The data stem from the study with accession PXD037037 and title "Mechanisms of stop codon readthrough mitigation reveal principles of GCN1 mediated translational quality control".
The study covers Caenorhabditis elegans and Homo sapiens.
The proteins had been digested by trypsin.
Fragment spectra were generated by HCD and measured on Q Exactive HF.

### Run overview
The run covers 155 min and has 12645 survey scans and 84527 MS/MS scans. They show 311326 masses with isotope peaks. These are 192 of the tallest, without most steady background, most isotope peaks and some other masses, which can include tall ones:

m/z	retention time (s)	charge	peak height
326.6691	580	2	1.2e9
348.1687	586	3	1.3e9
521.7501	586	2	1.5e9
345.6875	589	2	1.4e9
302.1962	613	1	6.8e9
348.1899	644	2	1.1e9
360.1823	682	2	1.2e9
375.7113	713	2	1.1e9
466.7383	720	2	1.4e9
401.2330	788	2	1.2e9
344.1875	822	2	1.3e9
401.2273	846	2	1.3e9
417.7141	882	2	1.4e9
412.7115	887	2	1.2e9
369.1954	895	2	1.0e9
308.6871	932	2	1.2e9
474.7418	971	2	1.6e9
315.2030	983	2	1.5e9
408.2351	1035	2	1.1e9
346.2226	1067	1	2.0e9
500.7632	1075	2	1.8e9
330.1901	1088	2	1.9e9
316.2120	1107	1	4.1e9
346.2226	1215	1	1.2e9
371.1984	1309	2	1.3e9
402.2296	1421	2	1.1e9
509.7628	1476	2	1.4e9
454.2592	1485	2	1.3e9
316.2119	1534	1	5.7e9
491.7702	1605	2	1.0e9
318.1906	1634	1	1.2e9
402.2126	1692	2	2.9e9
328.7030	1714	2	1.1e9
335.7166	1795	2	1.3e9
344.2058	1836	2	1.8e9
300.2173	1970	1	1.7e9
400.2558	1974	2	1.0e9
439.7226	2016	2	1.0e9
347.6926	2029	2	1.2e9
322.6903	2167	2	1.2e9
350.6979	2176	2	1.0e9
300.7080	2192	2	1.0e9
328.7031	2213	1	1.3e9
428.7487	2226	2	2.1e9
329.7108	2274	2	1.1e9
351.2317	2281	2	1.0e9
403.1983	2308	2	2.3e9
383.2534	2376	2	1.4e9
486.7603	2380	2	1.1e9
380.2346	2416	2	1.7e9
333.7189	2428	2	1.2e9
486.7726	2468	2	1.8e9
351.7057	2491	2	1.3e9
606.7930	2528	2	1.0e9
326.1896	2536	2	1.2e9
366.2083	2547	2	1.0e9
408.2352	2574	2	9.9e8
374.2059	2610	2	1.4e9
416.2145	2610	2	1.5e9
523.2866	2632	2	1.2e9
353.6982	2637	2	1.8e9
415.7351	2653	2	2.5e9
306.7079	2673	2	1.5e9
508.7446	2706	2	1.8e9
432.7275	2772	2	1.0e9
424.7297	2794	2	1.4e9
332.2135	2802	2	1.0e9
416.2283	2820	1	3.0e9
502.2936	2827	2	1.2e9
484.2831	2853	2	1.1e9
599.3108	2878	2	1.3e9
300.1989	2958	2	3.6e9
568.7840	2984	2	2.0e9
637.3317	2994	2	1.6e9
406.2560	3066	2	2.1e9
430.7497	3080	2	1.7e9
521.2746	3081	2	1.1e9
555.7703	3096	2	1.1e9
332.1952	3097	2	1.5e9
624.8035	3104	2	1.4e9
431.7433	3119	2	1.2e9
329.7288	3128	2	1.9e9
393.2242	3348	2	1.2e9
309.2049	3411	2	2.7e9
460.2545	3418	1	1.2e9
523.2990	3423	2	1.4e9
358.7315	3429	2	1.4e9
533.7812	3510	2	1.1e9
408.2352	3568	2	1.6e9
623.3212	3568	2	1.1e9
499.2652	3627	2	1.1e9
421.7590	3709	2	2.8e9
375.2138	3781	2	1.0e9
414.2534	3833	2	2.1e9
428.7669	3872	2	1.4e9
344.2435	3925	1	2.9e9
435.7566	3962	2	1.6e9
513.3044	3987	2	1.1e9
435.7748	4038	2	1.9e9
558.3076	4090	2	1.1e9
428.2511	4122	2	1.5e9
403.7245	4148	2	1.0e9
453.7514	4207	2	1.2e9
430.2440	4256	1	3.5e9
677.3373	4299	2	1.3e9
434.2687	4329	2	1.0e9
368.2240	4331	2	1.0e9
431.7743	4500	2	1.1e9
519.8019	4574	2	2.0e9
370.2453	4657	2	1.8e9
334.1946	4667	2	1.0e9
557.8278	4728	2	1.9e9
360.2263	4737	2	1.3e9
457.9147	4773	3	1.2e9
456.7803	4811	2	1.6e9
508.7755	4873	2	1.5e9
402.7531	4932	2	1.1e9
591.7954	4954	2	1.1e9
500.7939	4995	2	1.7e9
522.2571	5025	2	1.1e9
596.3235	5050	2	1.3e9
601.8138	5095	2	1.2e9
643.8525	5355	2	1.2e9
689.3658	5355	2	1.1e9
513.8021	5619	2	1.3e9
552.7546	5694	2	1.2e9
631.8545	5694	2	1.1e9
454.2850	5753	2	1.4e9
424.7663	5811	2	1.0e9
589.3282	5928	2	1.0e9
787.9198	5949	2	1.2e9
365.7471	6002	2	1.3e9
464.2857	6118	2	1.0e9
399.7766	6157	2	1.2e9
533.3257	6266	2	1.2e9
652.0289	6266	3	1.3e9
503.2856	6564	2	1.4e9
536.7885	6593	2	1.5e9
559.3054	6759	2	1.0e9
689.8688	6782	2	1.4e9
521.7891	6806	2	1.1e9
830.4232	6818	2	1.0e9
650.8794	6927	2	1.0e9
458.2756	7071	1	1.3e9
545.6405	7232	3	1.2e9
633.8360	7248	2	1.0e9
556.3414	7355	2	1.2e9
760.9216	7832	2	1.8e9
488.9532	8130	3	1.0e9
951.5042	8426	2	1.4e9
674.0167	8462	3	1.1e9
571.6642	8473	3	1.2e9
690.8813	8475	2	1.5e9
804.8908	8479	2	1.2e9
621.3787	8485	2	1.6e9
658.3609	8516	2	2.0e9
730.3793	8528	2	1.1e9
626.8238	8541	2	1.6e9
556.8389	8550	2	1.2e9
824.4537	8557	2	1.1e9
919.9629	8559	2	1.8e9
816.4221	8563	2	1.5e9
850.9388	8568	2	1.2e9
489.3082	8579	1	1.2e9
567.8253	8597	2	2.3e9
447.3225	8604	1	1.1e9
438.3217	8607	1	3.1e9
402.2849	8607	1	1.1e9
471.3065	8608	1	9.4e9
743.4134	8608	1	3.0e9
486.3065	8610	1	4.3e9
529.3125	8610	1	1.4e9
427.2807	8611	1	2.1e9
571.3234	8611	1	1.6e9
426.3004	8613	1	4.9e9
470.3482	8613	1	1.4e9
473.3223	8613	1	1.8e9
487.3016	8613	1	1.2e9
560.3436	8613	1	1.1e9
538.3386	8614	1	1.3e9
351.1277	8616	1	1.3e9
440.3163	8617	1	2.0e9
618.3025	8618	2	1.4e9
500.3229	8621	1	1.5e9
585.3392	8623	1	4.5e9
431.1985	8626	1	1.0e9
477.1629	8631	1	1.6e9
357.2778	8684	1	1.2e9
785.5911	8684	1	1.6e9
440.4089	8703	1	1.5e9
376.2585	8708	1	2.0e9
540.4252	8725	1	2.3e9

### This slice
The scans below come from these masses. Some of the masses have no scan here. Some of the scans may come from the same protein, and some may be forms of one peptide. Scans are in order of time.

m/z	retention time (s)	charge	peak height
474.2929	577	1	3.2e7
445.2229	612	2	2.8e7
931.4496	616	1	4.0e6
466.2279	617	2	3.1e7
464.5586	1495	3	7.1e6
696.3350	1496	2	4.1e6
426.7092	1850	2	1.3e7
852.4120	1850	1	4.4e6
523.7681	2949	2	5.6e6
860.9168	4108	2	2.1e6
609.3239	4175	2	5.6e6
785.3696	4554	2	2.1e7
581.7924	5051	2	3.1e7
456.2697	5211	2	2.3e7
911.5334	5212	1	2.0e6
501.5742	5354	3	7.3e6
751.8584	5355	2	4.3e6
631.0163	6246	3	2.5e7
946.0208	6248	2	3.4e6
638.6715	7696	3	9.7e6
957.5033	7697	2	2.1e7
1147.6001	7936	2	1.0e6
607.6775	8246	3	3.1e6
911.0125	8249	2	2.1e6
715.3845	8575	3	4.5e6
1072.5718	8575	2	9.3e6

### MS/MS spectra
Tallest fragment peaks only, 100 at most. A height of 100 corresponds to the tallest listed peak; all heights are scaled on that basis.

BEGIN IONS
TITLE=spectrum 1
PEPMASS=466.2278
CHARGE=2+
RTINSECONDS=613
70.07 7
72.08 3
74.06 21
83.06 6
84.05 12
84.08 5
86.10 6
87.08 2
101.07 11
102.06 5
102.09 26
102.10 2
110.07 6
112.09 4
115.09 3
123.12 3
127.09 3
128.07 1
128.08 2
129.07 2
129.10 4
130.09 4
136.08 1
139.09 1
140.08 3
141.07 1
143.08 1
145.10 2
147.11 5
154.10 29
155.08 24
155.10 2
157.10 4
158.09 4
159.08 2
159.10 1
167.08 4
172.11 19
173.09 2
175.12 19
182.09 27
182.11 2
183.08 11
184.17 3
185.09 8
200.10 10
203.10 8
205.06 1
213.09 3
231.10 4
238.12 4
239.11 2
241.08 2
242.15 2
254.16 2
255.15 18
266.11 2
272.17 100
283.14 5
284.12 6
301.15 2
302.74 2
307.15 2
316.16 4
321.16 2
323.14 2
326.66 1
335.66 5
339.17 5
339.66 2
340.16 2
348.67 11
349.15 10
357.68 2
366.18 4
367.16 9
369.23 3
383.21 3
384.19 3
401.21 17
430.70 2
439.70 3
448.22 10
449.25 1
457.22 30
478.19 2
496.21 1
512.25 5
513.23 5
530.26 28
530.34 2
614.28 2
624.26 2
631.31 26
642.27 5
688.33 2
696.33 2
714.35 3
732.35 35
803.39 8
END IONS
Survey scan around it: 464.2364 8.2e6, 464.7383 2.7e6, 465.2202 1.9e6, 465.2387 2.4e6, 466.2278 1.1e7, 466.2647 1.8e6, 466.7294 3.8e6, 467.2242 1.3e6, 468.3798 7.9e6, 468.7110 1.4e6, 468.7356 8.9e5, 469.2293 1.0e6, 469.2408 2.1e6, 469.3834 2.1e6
Match: QATTEEPR
Estimated confidence: high
Marked peaks: 175.12 (y1), 272.17 (y2), 401.21 (y3), 530.26 (y4), 631.31 (y5), 316.16 (y5²⁺), 732.35 (y6), 803.39 (y7), 200.10 (b2), 301.15 (b3), 158.09 (y1-NH3), 254.16 (y2-H2O), 255.15 (y2-NH3), 383.21 (y3-H2O), 512.25 (y4-H2O), 614.28 (y5-NH3), 307.15 (y5-H2O²⁺), 357.68 (y6-H2O²⁺), 182.09 (b2-H2O), 183.08 (b2-NH3), 283.14 (b3-H2O), 284.12 (b3-NH3), 384.19 (b4-H2O), 513.23 (b5-H2O), 642.27 (b6-H2O), 101.07 (a1), 172.11 (a2), 457.22 (prec-H2O²⁺), 145.10 (int(AT-CO)), 155.08 (int(AT-H2O)), 173.09 (int(AT)), 185.09 (int(TT-H2O)), 203.10 (int(TT)), 213.09 (int(TE-H2O)), 231.10 (int(TE)), 70.07 (immonium P), 74.06 (immonium T), 84.05 (immonium E-H2O), 102.06 (immonium E), 112.09 (immonium R-NH3)

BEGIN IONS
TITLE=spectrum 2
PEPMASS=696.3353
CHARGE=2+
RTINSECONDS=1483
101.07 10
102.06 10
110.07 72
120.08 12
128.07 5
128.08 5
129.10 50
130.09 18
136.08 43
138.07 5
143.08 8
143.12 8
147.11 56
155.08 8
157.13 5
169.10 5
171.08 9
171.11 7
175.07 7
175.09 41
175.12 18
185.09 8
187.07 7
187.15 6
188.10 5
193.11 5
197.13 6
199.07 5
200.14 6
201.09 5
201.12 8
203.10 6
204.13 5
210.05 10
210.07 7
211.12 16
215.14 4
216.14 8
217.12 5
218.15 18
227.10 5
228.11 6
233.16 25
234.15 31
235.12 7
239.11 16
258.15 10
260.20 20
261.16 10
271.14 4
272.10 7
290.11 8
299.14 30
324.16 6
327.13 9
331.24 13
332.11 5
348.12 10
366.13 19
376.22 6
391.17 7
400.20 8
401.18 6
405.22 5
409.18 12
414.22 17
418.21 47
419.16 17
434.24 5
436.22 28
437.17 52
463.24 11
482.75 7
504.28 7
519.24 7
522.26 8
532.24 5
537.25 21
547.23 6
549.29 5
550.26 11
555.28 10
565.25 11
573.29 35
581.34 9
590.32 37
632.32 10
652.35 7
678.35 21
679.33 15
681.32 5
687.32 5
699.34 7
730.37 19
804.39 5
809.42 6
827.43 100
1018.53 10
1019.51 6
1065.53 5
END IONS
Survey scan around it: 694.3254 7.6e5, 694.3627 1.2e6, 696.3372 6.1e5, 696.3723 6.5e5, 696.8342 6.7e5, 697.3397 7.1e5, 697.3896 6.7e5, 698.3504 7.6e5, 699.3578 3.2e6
Match: YYTHPPEQGTAK
Estimated confidence: high
Marked peaks: 147.11 (y1), 218.15 (y2), 376.22 (y4), 504.28 (y5), 730.37 (y7), 827.43 (y8), 414.22 (y8²⁺), 482.75 (y9²⁺), 1065.53 (y10), 327.13 (b2), 565.25 (b4), 537.25 (b9²⁺), 129.10 (y1-H2O), 130.09 (y1-NH3), 200.14 (y2-H2O), 201.12 (y2-NH3), 809.42 (y8-H2O), 405.22 (y8-H2O²⁺), 547.23 (b4-H2O), 299.14 (a2), 687.32 (prec-H2O²⁺), 324.16 (int(PPE)), 101.07 (immonium Q), 102.06 (immonium E), 110.07 (immonium H), 136.08 (immonium Y)

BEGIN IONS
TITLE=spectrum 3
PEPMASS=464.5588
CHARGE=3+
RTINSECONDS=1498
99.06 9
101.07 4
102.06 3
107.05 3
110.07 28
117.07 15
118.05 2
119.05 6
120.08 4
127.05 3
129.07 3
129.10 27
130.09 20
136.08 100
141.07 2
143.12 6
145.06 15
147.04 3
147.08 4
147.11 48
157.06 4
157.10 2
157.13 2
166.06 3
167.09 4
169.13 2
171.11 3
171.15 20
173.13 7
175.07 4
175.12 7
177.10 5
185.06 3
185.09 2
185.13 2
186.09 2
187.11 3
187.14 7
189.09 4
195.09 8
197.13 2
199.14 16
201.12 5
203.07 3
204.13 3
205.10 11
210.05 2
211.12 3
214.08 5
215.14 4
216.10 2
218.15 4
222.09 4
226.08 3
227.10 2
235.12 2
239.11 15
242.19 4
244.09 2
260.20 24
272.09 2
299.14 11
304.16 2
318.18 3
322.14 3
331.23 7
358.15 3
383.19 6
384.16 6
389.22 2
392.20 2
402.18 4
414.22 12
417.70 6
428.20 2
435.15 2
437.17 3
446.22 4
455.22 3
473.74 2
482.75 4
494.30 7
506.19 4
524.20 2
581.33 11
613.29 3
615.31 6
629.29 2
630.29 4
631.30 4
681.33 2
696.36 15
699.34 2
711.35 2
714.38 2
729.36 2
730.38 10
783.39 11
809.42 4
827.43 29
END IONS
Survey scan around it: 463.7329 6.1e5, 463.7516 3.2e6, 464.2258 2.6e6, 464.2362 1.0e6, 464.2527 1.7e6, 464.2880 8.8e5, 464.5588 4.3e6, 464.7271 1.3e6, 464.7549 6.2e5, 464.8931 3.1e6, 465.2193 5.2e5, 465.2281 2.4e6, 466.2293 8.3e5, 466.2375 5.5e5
Same neutral mass as scan 2, at another charge and at about the same time. Shared peaks include scan 2's y1, y2, y7, y8, y8²⁺ and y9²⁺.
Match: YYTHPPEQGTAK
Estimated confidence: fairly high
Marked peaks: 147.11 (y1), 218.15 (y2), 730.38 (y7), 827.43 (y8), 414.22 (y8²⁺), 482.75 (y9²⁺), 129.10 (y1-H2O), 130.09 (y1-NH3), 201.12 (y2-NH3), 615.31 (y6-H2O), 809.42 (y8-H2O), 473.74 (y9-H2O²⁺), 299.14 (a2), 384.16 (int(YTH-H2O)), 402.18 (int(YTH)), 101.07 (immonium Q), 102.06 (immonium E), 110.07 (immonium H), 136.08 (immonium Y)

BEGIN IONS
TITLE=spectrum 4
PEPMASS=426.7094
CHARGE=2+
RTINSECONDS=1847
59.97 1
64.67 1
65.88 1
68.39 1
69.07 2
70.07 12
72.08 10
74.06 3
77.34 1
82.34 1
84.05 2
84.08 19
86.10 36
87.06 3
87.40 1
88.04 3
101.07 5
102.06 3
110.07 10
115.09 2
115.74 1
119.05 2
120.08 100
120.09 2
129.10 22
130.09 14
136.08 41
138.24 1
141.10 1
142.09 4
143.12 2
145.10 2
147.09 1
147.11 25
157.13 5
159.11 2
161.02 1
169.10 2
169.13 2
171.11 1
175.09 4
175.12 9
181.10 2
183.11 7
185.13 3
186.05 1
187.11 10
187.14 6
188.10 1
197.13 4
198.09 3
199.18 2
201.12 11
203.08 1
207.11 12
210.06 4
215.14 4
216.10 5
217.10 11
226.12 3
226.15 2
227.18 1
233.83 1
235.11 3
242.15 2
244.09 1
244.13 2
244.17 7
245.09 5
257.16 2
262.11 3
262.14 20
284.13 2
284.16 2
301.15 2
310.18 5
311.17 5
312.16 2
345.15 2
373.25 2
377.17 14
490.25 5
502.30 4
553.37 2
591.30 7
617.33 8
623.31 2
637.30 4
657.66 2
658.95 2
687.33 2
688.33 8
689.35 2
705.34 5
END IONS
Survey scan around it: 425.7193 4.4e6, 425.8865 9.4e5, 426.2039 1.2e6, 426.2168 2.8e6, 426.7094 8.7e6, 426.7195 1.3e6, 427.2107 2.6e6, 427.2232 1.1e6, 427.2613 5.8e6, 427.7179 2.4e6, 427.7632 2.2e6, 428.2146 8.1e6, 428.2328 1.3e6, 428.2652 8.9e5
Match: FNTLDDK
Estimated confidence: high
Marked peaks: 147.11 (y1), 262.14 (y2), 377.17 (y3), 490.25 (y4), 591.30 (y5), 705.34 (y6), 262.11 (b2), 129.10 (y1-H2O), 130.09 (y1-NH3), 244.13 (y2-H2O), 687.33 (y6-H2O), 245.09 (b2-NH3), 345.15 (b3-H2O), 187.14 (int(TL-CO)), 188.10 (int(NT-CO)), 197.13 (int(TL-H2O)), 198.09 (int(NT-H2O)), 215.14 (int(TL)), 216.10 (int(NT)), 74.06 (immonium T), 84.08 (immonium K-NH3), 86.10 (immonium L/I), 87.06 (immonium N), 88.04 (immonium D), 120.08 (immonium F)

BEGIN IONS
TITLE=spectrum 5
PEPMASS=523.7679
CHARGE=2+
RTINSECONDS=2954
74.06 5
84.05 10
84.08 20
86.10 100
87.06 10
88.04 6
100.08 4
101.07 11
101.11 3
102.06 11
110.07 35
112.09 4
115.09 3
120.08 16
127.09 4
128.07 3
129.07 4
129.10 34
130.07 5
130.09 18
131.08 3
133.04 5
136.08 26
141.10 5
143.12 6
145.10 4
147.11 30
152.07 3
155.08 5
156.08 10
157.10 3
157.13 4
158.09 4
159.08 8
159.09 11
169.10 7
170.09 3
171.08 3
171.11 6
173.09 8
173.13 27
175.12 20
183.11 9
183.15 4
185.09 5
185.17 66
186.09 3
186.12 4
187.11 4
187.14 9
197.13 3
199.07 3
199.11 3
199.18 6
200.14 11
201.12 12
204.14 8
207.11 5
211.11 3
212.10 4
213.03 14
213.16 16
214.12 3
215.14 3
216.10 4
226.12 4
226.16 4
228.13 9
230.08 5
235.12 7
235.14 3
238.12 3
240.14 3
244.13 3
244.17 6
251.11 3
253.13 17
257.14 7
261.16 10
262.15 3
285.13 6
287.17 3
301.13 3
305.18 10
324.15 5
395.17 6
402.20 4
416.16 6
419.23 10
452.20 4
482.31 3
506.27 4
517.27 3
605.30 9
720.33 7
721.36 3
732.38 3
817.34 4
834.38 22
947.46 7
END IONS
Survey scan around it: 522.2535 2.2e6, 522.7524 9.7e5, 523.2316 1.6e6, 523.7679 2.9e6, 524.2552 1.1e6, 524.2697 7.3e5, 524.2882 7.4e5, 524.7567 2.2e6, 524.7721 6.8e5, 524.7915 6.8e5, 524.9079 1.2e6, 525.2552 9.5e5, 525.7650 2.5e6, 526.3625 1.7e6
Match: VLNDWNTGK
Estimated confidence: high
Marked peaks: 147.11 (y1), 204.14 (y2), 305.18 (y3), 419.23 (y4), 605.30 (y5), 720.33 (y6), 834.38 (y7), 947.46 (y8), 213.16 (b2), 129.10 (y1-H2O), 130.09 (y1-NH3), 186.12 (y2-H2O), 187.11 (y2-NH3), 287.17 (y3-H2O), 402.20 (y4-NH3), 817.34 (y7-NH3), 185.17 (a2), 416.16 (int(NDW)), 74.06 (immonium T), 84.08 (immonium K-NH3), 86.10 (immonium L/I), 87.06 (immonium N), 88.04 (immonium D), 101.11 (immonium K), 159.09 (immonium W)

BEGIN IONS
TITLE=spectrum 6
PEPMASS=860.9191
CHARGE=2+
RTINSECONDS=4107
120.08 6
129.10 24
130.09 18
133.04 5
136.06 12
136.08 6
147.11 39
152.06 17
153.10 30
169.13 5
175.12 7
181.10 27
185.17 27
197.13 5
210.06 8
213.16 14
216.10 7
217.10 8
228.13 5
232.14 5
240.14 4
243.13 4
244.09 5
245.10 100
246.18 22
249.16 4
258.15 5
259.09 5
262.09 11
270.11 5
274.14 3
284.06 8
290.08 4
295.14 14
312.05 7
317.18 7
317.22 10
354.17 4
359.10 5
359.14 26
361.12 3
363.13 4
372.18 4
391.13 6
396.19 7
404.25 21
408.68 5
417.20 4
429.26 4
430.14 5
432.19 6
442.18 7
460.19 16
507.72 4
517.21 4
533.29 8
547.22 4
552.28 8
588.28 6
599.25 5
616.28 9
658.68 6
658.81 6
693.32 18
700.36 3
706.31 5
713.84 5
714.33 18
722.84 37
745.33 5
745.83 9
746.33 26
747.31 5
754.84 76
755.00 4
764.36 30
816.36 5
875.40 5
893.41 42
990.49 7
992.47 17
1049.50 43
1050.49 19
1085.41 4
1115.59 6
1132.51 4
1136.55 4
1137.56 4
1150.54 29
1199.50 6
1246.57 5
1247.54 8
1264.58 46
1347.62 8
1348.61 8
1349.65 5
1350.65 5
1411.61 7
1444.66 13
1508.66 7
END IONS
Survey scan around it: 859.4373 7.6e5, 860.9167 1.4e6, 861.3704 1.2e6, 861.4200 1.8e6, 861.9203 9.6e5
Match: VLPM[+15.9949]NTGVEAC[+57.0215]ESAVK
Estimated confidence: high
Marked peaks: 147.11 (y1), 246.18 (y2), 317.22 (y3), 404.25 (y4), 533.29 (y5), 693.32 (y6), 764.36 (y7), 893.41 (y8), 992.47 (y9), 1049.50 (y10), 1150.54 (y11), 1264.58 (y12), 1411.61 (y13), 706.31 (y13²⁺), 1508.66 (y14), 754.84 (y14²⁺), 213.16 (b2), 129.10 (y1-H2O), 130.09 (y1-NH3), 875.40 (y8-H2O), 1246.57 (y12-H2O), 1247.54 (y12-NH3), 1347.62 (y13-CH4SO), 722.84 (y14-CH4SO²⁺), 745.83 (y14-H2O²⁺), 746.33 (y14-NH3²⁺), 185.17 (a2), 216.10 (int(NT)), 217.10 (int(PM[+15.9949]-CO)), 240.14 (int(TGV-H2O)), 245.10 (int(PM[+15.9949])), 258.15 (int(TGV)), 262.09 (int(M[+15.9949]N)), 290.08 (int(C[+57.0215]E)), 359.14 (int(PM[+15.9949]N)), 361.12 (int(EAC[+57.0215])), 363.13 (int(M[+15.9949]NT)), 460.19 (int(PM[+15.9949]NT)), 517.21 (int(PM[+15.9949]NTG)), 616.28 (int(PM[+15.9949]NTGV)), 133.04 (immonium C(cam)), 1348.61 (y13-CH4SO isotope)

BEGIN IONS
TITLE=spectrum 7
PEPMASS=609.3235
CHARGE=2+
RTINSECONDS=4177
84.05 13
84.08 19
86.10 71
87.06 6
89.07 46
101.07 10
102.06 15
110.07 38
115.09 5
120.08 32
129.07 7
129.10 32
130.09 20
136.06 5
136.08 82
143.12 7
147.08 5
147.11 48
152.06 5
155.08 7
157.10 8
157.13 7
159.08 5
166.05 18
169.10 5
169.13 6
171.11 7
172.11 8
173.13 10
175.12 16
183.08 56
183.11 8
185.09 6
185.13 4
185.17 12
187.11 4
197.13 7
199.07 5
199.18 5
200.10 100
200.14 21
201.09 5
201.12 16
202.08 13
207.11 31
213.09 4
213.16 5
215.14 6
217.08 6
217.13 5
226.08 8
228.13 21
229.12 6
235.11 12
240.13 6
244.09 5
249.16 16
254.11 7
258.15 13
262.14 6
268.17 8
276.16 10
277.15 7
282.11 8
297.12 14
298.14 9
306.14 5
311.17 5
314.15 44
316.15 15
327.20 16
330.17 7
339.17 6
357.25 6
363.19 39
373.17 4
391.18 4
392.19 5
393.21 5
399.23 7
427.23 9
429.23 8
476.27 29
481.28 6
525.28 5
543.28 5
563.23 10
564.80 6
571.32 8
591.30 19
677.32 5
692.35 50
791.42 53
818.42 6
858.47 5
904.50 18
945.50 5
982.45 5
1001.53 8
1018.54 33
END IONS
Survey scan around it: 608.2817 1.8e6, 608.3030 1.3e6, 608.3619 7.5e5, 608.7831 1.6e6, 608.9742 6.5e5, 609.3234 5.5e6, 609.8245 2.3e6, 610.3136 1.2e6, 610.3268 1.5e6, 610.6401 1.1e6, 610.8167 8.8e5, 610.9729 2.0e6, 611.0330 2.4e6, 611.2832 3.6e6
Match: AQNLVTDISEK
Estimated confidence: high
Marked peaks: 147.11 (y1), 276.16 (y2), 363.19 (y3), 476.27 (y4), 591.30 (y5), 692.35 (y6), 791.42 (y7), 904.50 (y8), 1018.54 (y9), 200.10 (b2), 314.15 (b3), 427.23 (b4), 129.10 (y1-H2O), 130.09 (y1-NH3), 258.15 (y2-H2O), 1001.53 (y9-NH3), 564.80 (y10-H2O²⁺), 183.08 (b2-NH3), 297.12 (b3-NH3), 172.11 (a2), 399.23 (a4), 173.13 (int(VT-CO)), 183.11 (int(VT-H2O)), 185.17 (int(LV-CO)), 199.07 (int(TD-H2O)), 201.12 (int(VT)), 213.16 (int(LV)), 217.08 (int(TD)), 228.13 (int(NL)), 229.12 (int(DI)), 298.14 (int(VTD-H2O)), 316.15 (int(VTD)), 327.20 (int(NLV)), 330.17 (int(TDI)), 429.23 (int(LVTD)), 84.05 (immonium E-H2O), 84.08 (immonium K-NH3), 86.10 (immonium L/I), 87.06 (immonium N), 101.07 (immonium Q), 102.06 (immonium E)

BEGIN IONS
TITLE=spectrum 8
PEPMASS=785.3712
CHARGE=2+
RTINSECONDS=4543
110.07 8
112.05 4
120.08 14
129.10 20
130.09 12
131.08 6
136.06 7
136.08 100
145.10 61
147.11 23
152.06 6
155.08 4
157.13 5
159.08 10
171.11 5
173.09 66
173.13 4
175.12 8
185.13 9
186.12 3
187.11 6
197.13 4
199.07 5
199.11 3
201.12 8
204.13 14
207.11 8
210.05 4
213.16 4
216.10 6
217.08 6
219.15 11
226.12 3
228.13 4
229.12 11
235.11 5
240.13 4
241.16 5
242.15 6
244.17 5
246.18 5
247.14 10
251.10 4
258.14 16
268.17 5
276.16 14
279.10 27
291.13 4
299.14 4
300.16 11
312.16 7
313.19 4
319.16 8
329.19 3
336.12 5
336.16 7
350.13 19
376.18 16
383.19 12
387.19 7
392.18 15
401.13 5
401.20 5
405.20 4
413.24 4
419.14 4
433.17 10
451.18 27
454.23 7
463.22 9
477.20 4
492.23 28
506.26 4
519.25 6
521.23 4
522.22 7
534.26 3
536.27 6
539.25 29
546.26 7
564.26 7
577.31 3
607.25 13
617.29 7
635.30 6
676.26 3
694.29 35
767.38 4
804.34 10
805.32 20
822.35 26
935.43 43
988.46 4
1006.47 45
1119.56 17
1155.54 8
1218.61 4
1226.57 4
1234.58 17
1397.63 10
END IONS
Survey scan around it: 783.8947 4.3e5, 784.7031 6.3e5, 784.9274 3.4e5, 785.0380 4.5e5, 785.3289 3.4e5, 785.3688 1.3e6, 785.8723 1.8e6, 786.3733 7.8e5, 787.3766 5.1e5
Match: TAYDLALQSDSEEK
Estimated confidence: high
Marked peaks: 147.11 (y1), 276.16 (y2), 405.20 (y3), 492.23 (y4), 607.25 (y5), 694.29 (y6), 822.35 (y7), 935.43 (y8), 1006.47 (y9), 1119.56 (y10), 1234.58 (y11), 1397.63 (y12), 173.09 (b2), 336.16 (b3), 451.18 (b4), 564.26 (b5), 635.30 (b6), 129.10 (y1-H2O), 130.09 (y1-NH3), 258.14 (y2-H2O), 387.19 (y3-H2O), 804.34 (y7-H2O), 805.32 (y7-NH3), 988.46 (y9-H2O), 155.08 (b2-H2O), 433.17 (b4-H2O), 546.26 (b5-H2O), 617.29 (b6-H2O), 145.10 (a2), 536.27 (a5), 157.13 (int(LA-CO)), 185.13 (int(LA)), 199.07 (int(SE-H2O)), 201.12 (int(DL-CO)), 207.11 (int(AY-CO)), 216.10 (int(QS)), 217.08 (int(SE)), 229.12 (int(DL)), 235.11 (int(AY)), 242.15 (int(LQ)), 251.10 (int(YD-CO)), 279.10 (int(YD)), 300.16 (int(DLA)), 313.19 (int(ALQ)), 350.13 (int(AYD)), 392.18 (int(YDL)), 413.24 (int(DLAL)), 419.14 (int(SDSE)), 463.22 (int(AYDL)), 136.08 (immonium Y)

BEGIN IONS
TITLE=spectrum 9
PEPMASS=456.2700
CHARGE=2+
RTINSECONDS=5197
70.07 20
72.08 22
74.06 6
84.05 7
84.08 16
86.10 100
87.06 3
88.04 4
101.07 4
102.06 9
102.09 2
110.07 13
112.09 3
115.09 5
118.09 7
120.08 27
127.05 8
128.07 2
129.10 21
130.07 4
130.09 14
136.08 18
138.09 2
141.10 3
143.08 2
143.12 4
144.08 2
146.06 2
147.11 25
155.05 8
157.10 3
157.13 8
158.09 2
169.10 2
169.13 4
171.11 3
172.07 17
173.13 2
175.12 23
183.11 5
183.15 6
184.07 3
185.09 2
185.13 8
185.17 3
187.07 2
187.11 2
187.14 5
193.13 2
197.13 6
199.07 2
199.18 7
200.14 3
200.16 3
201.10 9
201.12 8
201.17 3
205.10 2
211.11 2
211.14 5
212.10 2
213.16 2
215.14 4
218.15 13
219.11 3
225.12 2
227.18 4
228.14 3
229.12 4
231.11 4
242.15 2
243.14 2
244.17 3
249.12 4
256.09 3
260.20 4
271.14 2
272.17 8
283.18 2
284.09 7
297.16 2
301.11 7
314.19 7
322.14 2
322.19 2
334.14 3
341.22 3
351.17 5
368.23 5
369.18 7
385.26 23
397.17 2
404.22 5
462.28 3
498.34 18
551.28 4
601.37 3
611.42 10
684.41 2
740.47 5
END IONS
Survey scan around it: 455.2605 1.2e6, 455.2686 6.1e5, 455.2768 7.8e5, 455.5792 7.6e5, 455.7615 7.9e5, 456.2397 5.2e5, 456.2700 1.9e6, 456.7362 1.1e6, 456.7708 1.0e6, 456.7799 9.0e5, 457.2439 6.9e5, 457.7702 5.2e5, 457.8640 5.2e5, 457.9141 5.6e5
Match: GNELLPLR
Estimated confidence: high
Marked peaks: 175.12 (y1), 385.26 (y3), 498.34 (y4), 611.42 (y5), 740.47 (y6), 172.07 (b2), 301.11 (b3), 158.09 (y1-NH3), 368.23 (y3-NH3), 155.05 (b2-NH3), 284.09 (b3-NH3), 397.17 (b4-NH3), 144.08 (a2), 70.07 (immonium P), 84.05 (immonium E-H2O), 86.10 (immonium L/I), 87.06 (immonium N), 102.06 (immonium E), 112.09 (immonium R-NH3)

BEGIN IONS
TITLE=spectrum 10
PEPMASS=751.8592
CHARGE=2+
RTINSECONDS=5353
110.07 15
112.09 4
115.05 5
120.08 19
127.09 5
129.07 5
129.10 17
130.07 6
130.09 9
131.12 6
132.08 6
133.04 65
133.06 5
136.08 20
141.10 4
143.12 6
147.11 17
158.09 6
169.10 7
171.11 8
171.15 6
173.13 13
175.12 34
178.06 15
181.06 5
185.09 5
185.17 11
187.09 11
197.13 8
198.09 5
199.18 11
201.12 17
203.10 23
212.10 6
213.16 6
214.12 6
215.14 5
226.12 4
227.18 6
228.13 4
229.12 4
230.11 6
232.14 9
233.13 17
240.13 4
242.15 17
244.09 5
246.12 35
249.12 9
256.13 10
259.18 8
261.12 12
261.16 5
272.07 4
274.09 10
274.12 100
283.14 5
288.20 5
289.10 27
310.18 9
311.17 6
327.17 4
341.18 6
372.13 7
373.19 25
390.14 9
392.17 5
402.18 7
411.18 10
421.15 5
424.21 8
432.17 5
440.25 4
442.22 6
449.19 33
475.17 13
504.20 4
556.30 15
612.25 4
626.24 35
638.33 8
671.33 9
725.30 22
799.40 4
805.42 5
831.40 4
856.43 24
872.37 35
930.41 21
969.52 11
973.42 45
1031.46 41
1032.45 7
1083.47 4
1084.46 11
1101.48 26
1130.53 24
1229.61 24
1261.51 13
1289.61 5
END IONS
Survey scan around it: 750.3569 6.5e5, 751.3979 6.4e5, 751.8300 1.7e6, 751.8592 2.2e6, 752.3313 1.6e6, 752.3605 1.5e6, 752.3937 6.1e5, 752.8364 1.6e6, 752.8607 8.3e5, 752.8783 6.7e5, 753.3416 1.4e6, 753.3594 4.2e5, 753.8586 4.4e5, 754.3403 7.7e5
Match: SWVVTGSDDMHIR
Estimated confidence: high
Marked peaks: 175.12 (y1), 288.20 (y2), 556.30 (y4), 671.33 (y5), 930.41 (y8), 1031.46 (y9), 1130.53 (y10), 1229.61 (y11), 274.12 (b2), 373.19 (b3), 158.09 (y1-NH3), 246.12 (a2), 110.07 (immonium H), 112.09 (immonium R-NH3)

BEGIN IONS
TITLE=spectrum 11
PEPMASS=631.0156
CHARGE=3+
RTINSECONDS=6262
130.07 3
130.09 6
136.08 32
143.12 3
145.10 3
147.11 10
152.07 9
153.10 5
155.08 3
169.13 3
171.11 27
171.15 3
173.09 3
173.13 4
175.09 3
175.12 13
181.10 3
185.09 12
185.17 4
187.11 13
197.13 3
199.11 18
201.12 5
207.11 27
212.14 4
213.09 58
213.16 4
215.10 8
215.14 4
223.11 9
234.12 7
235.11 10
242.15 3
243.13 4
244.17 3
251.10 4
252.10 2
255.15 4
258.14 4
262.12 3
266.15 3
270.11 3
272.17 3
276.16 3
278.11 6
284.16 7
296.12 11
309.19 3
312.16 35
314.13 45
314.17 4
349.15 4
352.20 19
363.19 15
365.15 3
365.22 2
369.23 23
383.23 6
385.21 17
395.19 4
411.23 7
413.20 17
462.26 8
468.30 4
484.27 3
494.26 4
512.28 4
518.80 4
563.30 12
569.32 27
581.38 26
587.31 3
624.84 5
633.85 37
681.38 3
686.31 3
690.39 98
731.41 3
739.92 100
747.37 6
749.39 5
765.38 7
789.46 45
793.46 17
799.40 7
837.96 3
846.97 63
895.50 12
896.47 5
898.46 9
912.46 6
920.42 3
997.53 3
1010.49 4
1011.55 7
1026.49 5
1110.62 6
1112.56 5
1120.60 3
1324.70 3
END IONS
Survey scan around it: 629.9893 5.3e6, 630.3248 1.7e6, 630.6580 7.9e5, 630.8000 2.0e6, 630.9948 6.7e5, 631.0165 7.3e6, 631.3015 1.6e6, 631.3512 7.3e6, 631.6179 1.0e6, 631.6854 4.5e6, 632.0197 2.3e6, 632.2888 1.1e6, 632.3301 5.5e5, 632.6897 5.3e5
Match: TPDVVLETSRPDIVPPR
Estimated confidence: high
Marked peaks: 175.12 (y1), 272.17 (y2), 369.23 (y3), 468.30 (y4), 581.38 (y5), 793.46 (y7), 518.80 (y9²⁺), 569.32 (y10²⁺), 633.85 (y11²⁺), 690.39 (y12²⁺), 739.92 (y13²⁺), 789.46 (y14²⁺), 846.97 (y15²⁺), 895.50 (y16²⁺), 199.11 (b2), 314.13 (b3), 413.20 (b4), 512.28 (b5), 255.15 (y2-NH3), 352.20 (y3-NH3), 624.84 (y11-H2O²⁺), 681.38 (y12-H2O²⁺), 731.41 (y13-NH3²⁺), 837.96 (y15-H2O²⁺), 181.10 (b2-H2O), 296.12 (b3-H2O), 395.19 (b4-H2O), 494.26 (b5-H2O), 171.11 (a2), 385.21 (a4), 484.27 (a5), 169.13 (int(VP-CO)), 185.09 (int(PD-CO)), 185.17 (int(VL-CO)), 187.11 (int(DV-CO)), 197.13 (int(VP)), 213.09 (int(PD)), 213.16 (int(VL)), 215.10 (int(DV)), 215.14 (int(LE-CO)), 243.13 (int(LE)), 312.16 (int(PDV)), 314.17 (int(DVV)), 411.23 (int(PDVV))

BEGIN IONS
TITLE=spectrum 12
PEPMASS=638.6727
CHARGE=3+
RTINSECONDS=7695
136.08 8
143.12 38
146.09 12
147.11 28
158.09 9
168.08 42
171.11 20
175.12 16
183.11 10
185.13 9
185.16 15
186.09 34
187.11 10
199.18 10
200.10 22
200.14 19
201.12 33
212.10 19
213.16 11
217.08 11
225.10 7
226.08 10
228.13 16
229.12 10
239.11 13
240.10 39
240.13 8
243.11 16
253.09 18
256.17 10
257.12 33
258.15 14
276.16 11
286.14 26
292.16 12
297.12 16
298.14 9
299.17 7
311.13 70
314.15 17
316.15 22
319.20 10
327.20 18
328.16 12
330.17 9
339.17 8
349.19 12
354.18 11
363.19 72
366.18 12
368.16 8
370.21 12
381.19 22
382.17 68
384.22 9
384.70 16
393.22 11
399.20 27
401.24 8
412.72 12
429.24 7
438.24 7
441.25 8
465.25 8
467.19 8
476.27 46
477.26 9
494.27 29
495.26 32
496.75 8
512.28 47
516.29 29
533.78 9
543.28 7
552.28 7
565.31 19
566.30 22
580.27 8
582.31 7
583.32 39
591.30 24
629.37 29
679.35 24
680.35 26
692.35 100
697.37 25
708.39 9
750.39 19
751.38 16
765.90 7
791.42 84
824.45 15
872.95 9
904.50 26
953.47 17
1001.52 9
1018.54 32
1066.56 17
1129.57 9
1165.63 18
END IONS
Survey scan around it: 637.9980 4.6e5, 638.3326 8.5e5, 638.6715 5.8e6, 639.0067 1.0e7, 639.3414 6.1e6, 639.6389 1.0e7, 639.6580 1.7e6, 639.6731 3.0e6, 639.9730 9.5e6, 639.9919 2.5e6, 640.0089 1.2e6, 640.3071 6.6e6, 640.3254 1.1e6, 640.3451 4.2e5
Against scan 7, this peptide measures about 696.36 Da heavier. Shared peaks include scan 7's y2, y3, y4, y5, y6, y7, y8 and y9.
Match: QQAALANAQNLVTDISEK
Estimated confidence: high
Marked peaks: 147.11 (y1), 276.16 (y2), 363.19 (y3), 476.27 (y4), 591.30 (y5), 692.35 (y6), 791.42 (y7), 904.50 (y8), 1018.54 (y9), 257.12 (b2), 328.16 (b3), 399.20 (b4), 512.28 (b5), 583.32 (b6), 697.37 (b7), 258.15 (y2-H2O), 1001.52 (y9-NH3), 1129.57 (y10-NH3), 239.11 (b2-H2O), 240.10 (b2-NH3), 311.13 (b3-NH3), 381.19 (b4-H2O), 382.17 (b4-NH3), 494.27 (b5-H2O), 495.26 (b5-NH3), 565.31 (b6-H2O), 566.30 (b6-NH3), 679.35 (b7-H2O), 750.39 (b8-H2O), 751.38 (b8-NH3), 158.09 (int(AN-CO)), 183.11 (int(VT-H2O)), 185.13 (int(AL)), 185.16 (int(LV-CO)), 186.09 (int(AN)), 200.10 (int(QA)), 200.14 (int(NL-CO)), 201.12 (int(VT)), 213.16 (int(LV)), 217.08 (int(TD)), 228.13 (int(NL)), 229.12 (int(DI)), 243.11 (int(QN)), 256.17 (int(AAL)), 298.14 (int(VTD-H2O)), 299.17 (int(LAN)), 314.15 (int(NAQ)), 316.15 (int(VTD)), 327.20 (int(NLV)), 330.17 (int(TDI)), 370.21 (int(ALAN)), 384.22 (int(QAAL)), 429.24 (int(LVTD))

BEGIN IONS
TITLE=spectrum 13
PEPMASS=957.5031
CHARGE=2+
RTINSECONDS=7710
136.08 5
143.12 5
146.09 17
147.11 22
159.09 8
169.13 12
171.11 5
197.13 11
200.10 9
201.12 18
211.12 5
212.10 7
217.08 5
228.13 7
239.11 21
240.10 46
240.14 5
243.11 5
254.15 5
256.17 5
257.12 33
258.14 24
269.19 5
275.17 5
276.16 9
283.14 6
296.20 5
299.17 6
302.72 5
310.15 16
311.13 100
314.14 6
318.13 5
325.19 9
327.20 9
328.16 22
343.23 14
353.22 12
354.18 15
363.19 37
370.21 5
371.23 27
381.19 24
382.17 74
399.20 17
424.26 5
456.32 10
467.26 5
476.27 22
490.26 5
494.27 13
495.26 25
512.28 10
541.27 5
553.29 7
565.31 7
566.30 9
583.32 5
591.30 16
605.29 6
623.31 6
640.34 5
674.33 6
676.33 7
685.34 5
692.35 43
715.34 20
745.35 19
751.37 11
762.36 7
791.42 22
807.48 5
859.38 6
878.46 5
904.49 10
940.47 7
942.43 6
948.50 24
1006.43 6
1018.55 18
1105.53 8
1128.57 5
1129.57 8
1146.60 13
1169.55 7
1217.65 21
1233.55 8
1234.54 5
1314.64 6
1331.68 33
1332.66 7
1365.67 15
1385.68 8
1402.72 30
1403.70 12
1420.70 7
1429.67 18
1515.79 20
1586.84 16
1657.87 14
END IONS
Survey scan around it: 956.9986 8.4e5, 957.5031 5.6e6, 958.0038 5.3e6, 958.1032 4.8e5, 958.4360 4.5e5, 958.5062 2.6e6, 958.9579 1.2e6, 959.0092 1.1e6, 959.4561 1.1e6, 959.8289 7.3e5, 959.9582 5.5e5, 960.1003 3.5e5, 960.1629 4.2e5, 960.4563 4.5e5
Same neutral mass as scan 12, in a different charge state and at about the same time. The peaks in common include that scan's y2, y3, y4, y5, y6, y7, y8 and y9.
Match: QQAALANAQNLVTDISEK
Estimated confidence: high
Marked peaks: 147.11 (y1), 276.16 (y2), 363.19 (y3), 476.27 (y4), 591.30 (y5), 692.35 (y6), 791.42 (y7), 904.49 (y8), 1018.55 (y9), 1146.60 (y10), 1217.65 (y11), 1331.68 (y12), 1402.72 (y13), 1515.79 (y14), 1586.84 (y15), 1657.87 (y16), 257.12 (b2), 328.16 (b3), 399.20 (b4), 512.28 (b5), 583.32 (b6), 258.14 (y2-H2O), 674.33 (y6-H2O), 1129.57 (y10-NH3), 1314.64 (y12-NH3), 1385.68 (y13-NH3), 239.11 (b2-H2O), 240.10 (b2-NH3), 310.15 (b3-H2O), 311.13 (b3-NH3), 381.19 (b4-H2O), 382.17 (b4-NH3), 494.27 (b5-H2O), 495.26 (b5-NH3), 565.31 (b6-H2O), 566.30 (b6-NH3), 751.37 (b8-NH3), 878.46 (b9-H2O), 1420.70 (b14-H2O), 948.50 (prec-H2O²⁺), 200.10 (int(QA)), 201.12 (int(VT)), 217.08 (int(TD)), 228.13 (int(NL)), 243.11 (int(QN)), 256.17 (int(AAL)), 299.17 (int(LAN)), 314.14 (int(NAQ)), 327.20 (int(NLV)), 370.21 (int(ALAN))

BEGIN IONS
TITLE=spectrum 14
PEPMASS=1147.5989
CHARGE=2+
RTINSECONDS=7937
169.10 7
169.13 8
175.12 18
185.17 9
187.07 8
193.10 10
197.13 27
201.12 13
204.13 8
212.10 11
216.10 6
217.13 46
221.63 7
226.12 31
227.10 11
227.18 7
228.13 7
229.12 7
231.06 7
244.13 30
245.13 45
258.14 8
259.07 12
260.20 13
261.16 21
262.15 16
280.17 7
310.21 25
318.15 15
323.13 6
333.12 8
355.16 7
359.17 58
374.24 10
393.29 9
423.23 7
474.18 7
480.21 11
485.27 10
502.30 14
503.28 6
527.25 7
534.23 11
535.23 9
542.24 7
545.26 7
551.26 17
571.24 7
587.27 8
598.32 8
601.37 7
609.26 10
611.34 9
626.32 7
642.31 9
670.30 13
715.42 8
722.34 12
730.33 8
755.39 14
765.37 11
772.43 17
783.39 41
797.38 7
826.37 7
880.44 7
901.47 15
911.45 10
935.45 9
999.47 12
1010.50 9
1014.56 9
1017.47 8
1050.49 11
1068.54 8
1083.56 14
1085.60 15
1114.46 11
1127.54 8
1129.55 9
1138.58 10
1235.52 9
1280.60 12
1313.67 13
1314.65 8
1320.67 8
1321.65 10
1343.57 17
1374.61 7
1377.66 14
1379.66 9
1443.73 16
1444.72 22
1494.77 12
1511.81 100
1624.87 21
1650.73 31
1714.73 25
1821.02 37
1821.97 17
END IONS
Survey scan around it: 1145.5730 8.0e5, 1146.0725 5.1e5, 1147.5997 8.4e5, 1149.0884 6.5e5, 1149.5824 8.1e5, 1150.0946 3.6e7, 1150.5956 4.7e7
Match: DDDKPVLPESLALEGNVQLNK
Estimated confidence: high
Marked peaks: 261.16 (y2), 374.24 (y3), 502.30 (y4), 601.37 (y5), 715.42 (y6), 772.43 (y7), 901.47 (y8), 1014.56 (y9), 1085.60 (y10), 1511.81 (y14), 1624.87 (y15), 1821.02 (y17), 231.06 (b2), 474.18 (b4), 571.24 (b5), 670.30 (b6), 783.39 (b7), 880.44 (b8), 244.13 (y2-NH3), 485.27 (y4-NH3), 755.39 (y7-NH3), 1494.77 (y14-NH3), 765.37 (b7-H2O), 642.31 (a6), 1138.58 (prec-H2O²⁺), 310.21 (int(PVL)), 611.34 (int(PESLAL))

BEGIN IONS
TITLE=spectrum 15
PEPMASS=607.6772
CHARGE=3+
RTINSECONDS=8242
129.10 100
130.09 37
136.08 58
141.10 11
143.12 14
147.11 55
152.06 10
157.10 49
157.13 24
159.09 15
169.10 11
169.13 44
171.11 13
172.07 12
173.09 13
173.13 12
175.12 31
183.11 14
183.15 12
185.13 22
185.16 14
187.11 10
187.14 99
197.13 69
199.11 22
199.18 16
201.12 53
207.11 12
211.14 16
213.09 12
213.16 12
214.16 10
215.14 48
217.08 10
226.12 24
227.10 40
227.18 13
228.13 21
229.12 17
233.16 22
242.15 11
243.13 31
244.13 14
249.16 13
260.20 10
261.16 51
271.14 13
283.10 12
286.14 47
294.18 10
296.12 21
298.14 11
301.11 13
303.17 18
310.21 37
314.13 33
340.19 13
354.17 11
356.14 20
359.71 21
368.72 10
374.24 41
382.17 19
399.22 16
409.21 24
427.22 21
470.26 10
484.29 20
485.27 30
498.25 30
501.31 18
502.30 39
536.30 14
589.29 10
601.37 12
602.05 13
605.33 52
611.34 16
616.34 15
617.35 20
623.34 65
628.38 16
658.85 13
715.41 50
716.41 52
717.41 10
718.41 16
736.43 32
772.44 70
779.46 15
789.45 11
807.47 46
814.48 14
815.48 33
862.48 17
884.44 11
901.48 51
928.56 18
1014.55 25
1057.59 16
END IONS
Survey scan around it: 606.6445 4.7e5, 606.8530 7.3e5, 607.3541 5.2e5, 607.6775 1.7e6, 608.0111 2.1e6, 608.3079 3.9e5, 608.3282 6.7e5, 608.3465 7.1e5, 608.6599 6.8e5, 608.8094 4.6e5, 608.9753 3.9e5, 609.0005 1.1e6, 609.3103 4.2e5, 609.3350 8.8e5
Compared with scan 14, this peptide measures about 473.17 Da lighter. The peaks in common include that scan's y2, y3, y4, y5, y6, y7, y8 and y9. Shifted by that mass: scan 14's b6 to 197.13 (b2 here), b7 to 310.21 (b3 here).
Match: PVLPESLALEGNVQLNK
Estimated confidence: high
Marked peaks: 147.11 (y1), 261.16 (y2), 374.24 (y3), 502.30 (y4), 601.37 (y5), 715.41 (y6), 772.44 (y7), 901.48 (y8), 1014.55 (y9), 862.48 (y16²⁺), 197.13 (b2), 310.21 (b3), 536.30 (b5), 623.34 (b6), 736.43 (b7), 807.47 (b8), 129.10 (y1-H2O), 130.09 (y1-NH3), 244.13 (y2-NH3), 484.29 (y4-H2O), 485.27 (y4-NH3), 884.44 (y8-NH3), 605.33 (b6-H2O), 718.41 (b7-H2O), 789.45 (b8-H2O), 169.13 (a2), 271.14 (int(GNV)), 283.10 (int(EGN-H2O)), 296.12 (int(PES-H2O)), 301.11 (int(EGN)), 314.13 (int(PES)), 340.19 (int(LPE)), 427.22 (int(LPES)), 498.25 (int(PESLA)), 611.34 (int(PESLAL))

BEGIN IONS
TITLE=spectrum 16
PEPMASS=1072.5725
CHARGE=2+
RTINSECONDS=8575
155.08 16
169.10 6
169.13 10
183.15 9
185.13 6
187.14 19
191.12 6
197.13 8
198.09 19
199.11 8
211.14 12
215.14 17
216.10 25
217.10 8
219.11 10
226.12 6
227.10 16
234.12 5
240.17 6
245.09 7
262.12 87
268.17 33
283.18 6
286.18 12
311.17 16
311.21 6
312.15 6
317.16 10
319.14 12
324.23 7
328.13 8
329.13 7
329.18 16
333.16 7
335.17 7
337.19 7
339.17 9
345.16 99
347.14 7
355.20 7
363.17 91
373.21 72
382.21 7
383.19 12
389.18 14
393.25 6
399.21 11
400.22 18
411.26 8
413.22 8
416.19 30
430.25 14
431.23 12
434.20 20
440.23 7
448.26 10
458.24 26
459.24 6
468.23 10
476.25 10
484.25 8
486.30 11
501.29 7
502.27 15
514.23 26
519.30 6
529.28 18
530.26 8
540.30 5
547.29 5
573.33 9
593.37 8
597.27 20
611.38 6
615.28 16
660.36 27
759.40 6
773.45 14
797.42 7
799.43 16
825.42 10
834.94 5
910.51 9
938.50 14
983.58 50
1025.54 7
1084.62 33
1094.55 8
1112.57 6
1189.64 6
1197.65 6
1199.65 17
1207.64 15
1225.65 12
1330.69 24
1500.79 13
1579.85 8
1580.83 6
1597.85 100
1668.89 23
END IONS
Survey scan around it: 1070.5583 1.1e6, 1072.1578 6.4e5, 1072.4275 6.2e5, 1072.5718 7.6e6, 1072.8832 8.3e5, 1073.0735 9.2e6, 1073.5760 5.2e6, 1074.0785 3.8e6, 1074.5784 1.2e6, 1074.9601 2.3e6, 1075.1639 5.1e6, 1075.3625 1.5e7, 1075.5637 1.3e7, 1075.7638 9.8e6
Match: FNTIAPGLMDTPLLSSLPEK
Estimated confidence: high
Marked peaks: 373.21 (y3), 573.33 (y5), 660.36 (y6), 773.45 (y7), 983.58 (y9), 1084.62 (y10), 1199.65 (y11), 1330.69 (y12), 1500.79 (y14), 1597.85 (y15), 799.43 (y15²⁺), 1668.89 (y16), 834.94 (y16²⁺), 262.12 (b2), 363.17 (b3), 476.25 (b4), 547.29 (b5), 355.20 (y3-H2O), 1579.85 (y15-H2O), 1580.83 (y15-NH3), 245.09 (b2-NH3), 345.16 (b3-H2O), 458.24 (b4-H2O), 529.28 (b5-H2O), 530.26 (b5-NH3), 797.42 (b8-NH3), 234.12 (a2), 335.17 (a3), 448.26 (a4), 519.30 (a5), 155.08 (int(PG)), 169.10 (int(AP)), 183.15 (int(PL-CO)), 185.13 (int(IA)), 187.14 (int(TI-CO)), 197.13 (int(TI-H2O)), 198.09 (int(NT-H2O)), 199.11 (int(TP)), 211.14 (int(PL)), 215.14 (int(TI)), 216.10 (int(NT)), 226.12 (int(APG)), 227.10 (int(PE)), 268.17 (int(PGL)), 286.18 (int(TIA)), 311.17 (int(NTI-H2O)), 324.23 (int(PLL)), 329.18 (int(NTI)), 399.21 (int(PGLM)), 400.22 (int(NTIA)), 411.26 (int(PLLS)), 514.23 (int(PGLMD)), 615.28 (int(PGLMDT))

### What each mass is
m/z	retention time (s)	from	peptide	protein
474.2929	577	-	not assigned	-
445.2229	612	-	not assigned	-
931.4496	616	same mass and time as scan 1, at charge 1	QATTEEPR	fat-1
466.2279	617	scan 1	QATTEEPR	fat-1
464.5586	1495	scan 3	YYTHPPEQGTAK	nst-1
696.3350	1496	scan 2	YYTHPPEQGTAK	nst-1
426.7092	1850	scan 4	FNTLDDK	nst-1
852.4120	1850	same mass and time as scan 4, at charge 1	FNTLDDK	nst-1
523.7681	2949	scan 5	VLNDWNTGK	nst-1
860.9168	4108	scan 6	VLPM[+15.9949]NTGVEAC[+57.0215]ESAVK	oatr-1
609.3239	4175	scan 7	AQNLVTDISEK	tin-13
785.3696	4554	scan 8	TAYDLALQSDSEEK	copb-2
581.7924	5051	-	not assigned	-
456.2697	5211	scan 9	GNELLPLR	slc-36.2
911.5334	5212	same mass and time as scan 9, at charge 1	GNELLPLR	slc-36.2
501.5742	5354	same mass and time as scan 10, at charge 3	SWVVTGSDDMHIR	copb-2
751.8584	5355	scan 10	SWVVTGSDDMHIR	copb-2
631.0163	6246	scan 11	TPDVVLETSRPDIVPPR	copb-2
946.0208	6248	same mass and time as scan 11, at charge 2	TPDVVLETSRPDIVPPR	copb-2
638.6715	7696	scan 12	QQAALANAQNLVTDISEK	tin-13
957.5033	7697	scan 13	QQAALANAQNLVTDISEK	tin-13
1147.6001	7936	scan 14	DDDKPVLPESLALEGNVQLNK	nst-1
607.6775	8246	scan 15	PVLPESLALEGNVQLNK	nst-1
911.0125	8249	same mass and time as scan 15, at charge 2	PVLPESLALEGNVQLNK	nst-1
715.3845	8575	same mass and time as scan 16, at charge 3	FNTIAPGLMDTPLLSSLPEK	ard-1
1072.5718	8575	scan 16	FNTIAPGLMDTPLLSSLPEK	ard-1

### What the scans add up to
- Scans 2, 3, 4, 5, 14 and 15: 5 peptides of Guanine nucleotide-binding protein-like 3 homolog (nst-1, Q21086). These scans cover residues 126-132, 398-406, 409-420 and 498-518 of its 556 residues.
- Scans 7, 12 and 13: 2 peptides of Mitochondrial import inner membrane translocase subunit tim-13 (tin-13, O45319). These scans cover residues 27-44 of its 108 residues.
- Scans 8, 10 and 11: 3 peptides of Probable coatomer subunit beta' (copb-2, Q20168). These scans cover residues 70-82, 655-668 and 935-951 of its 1000 residues.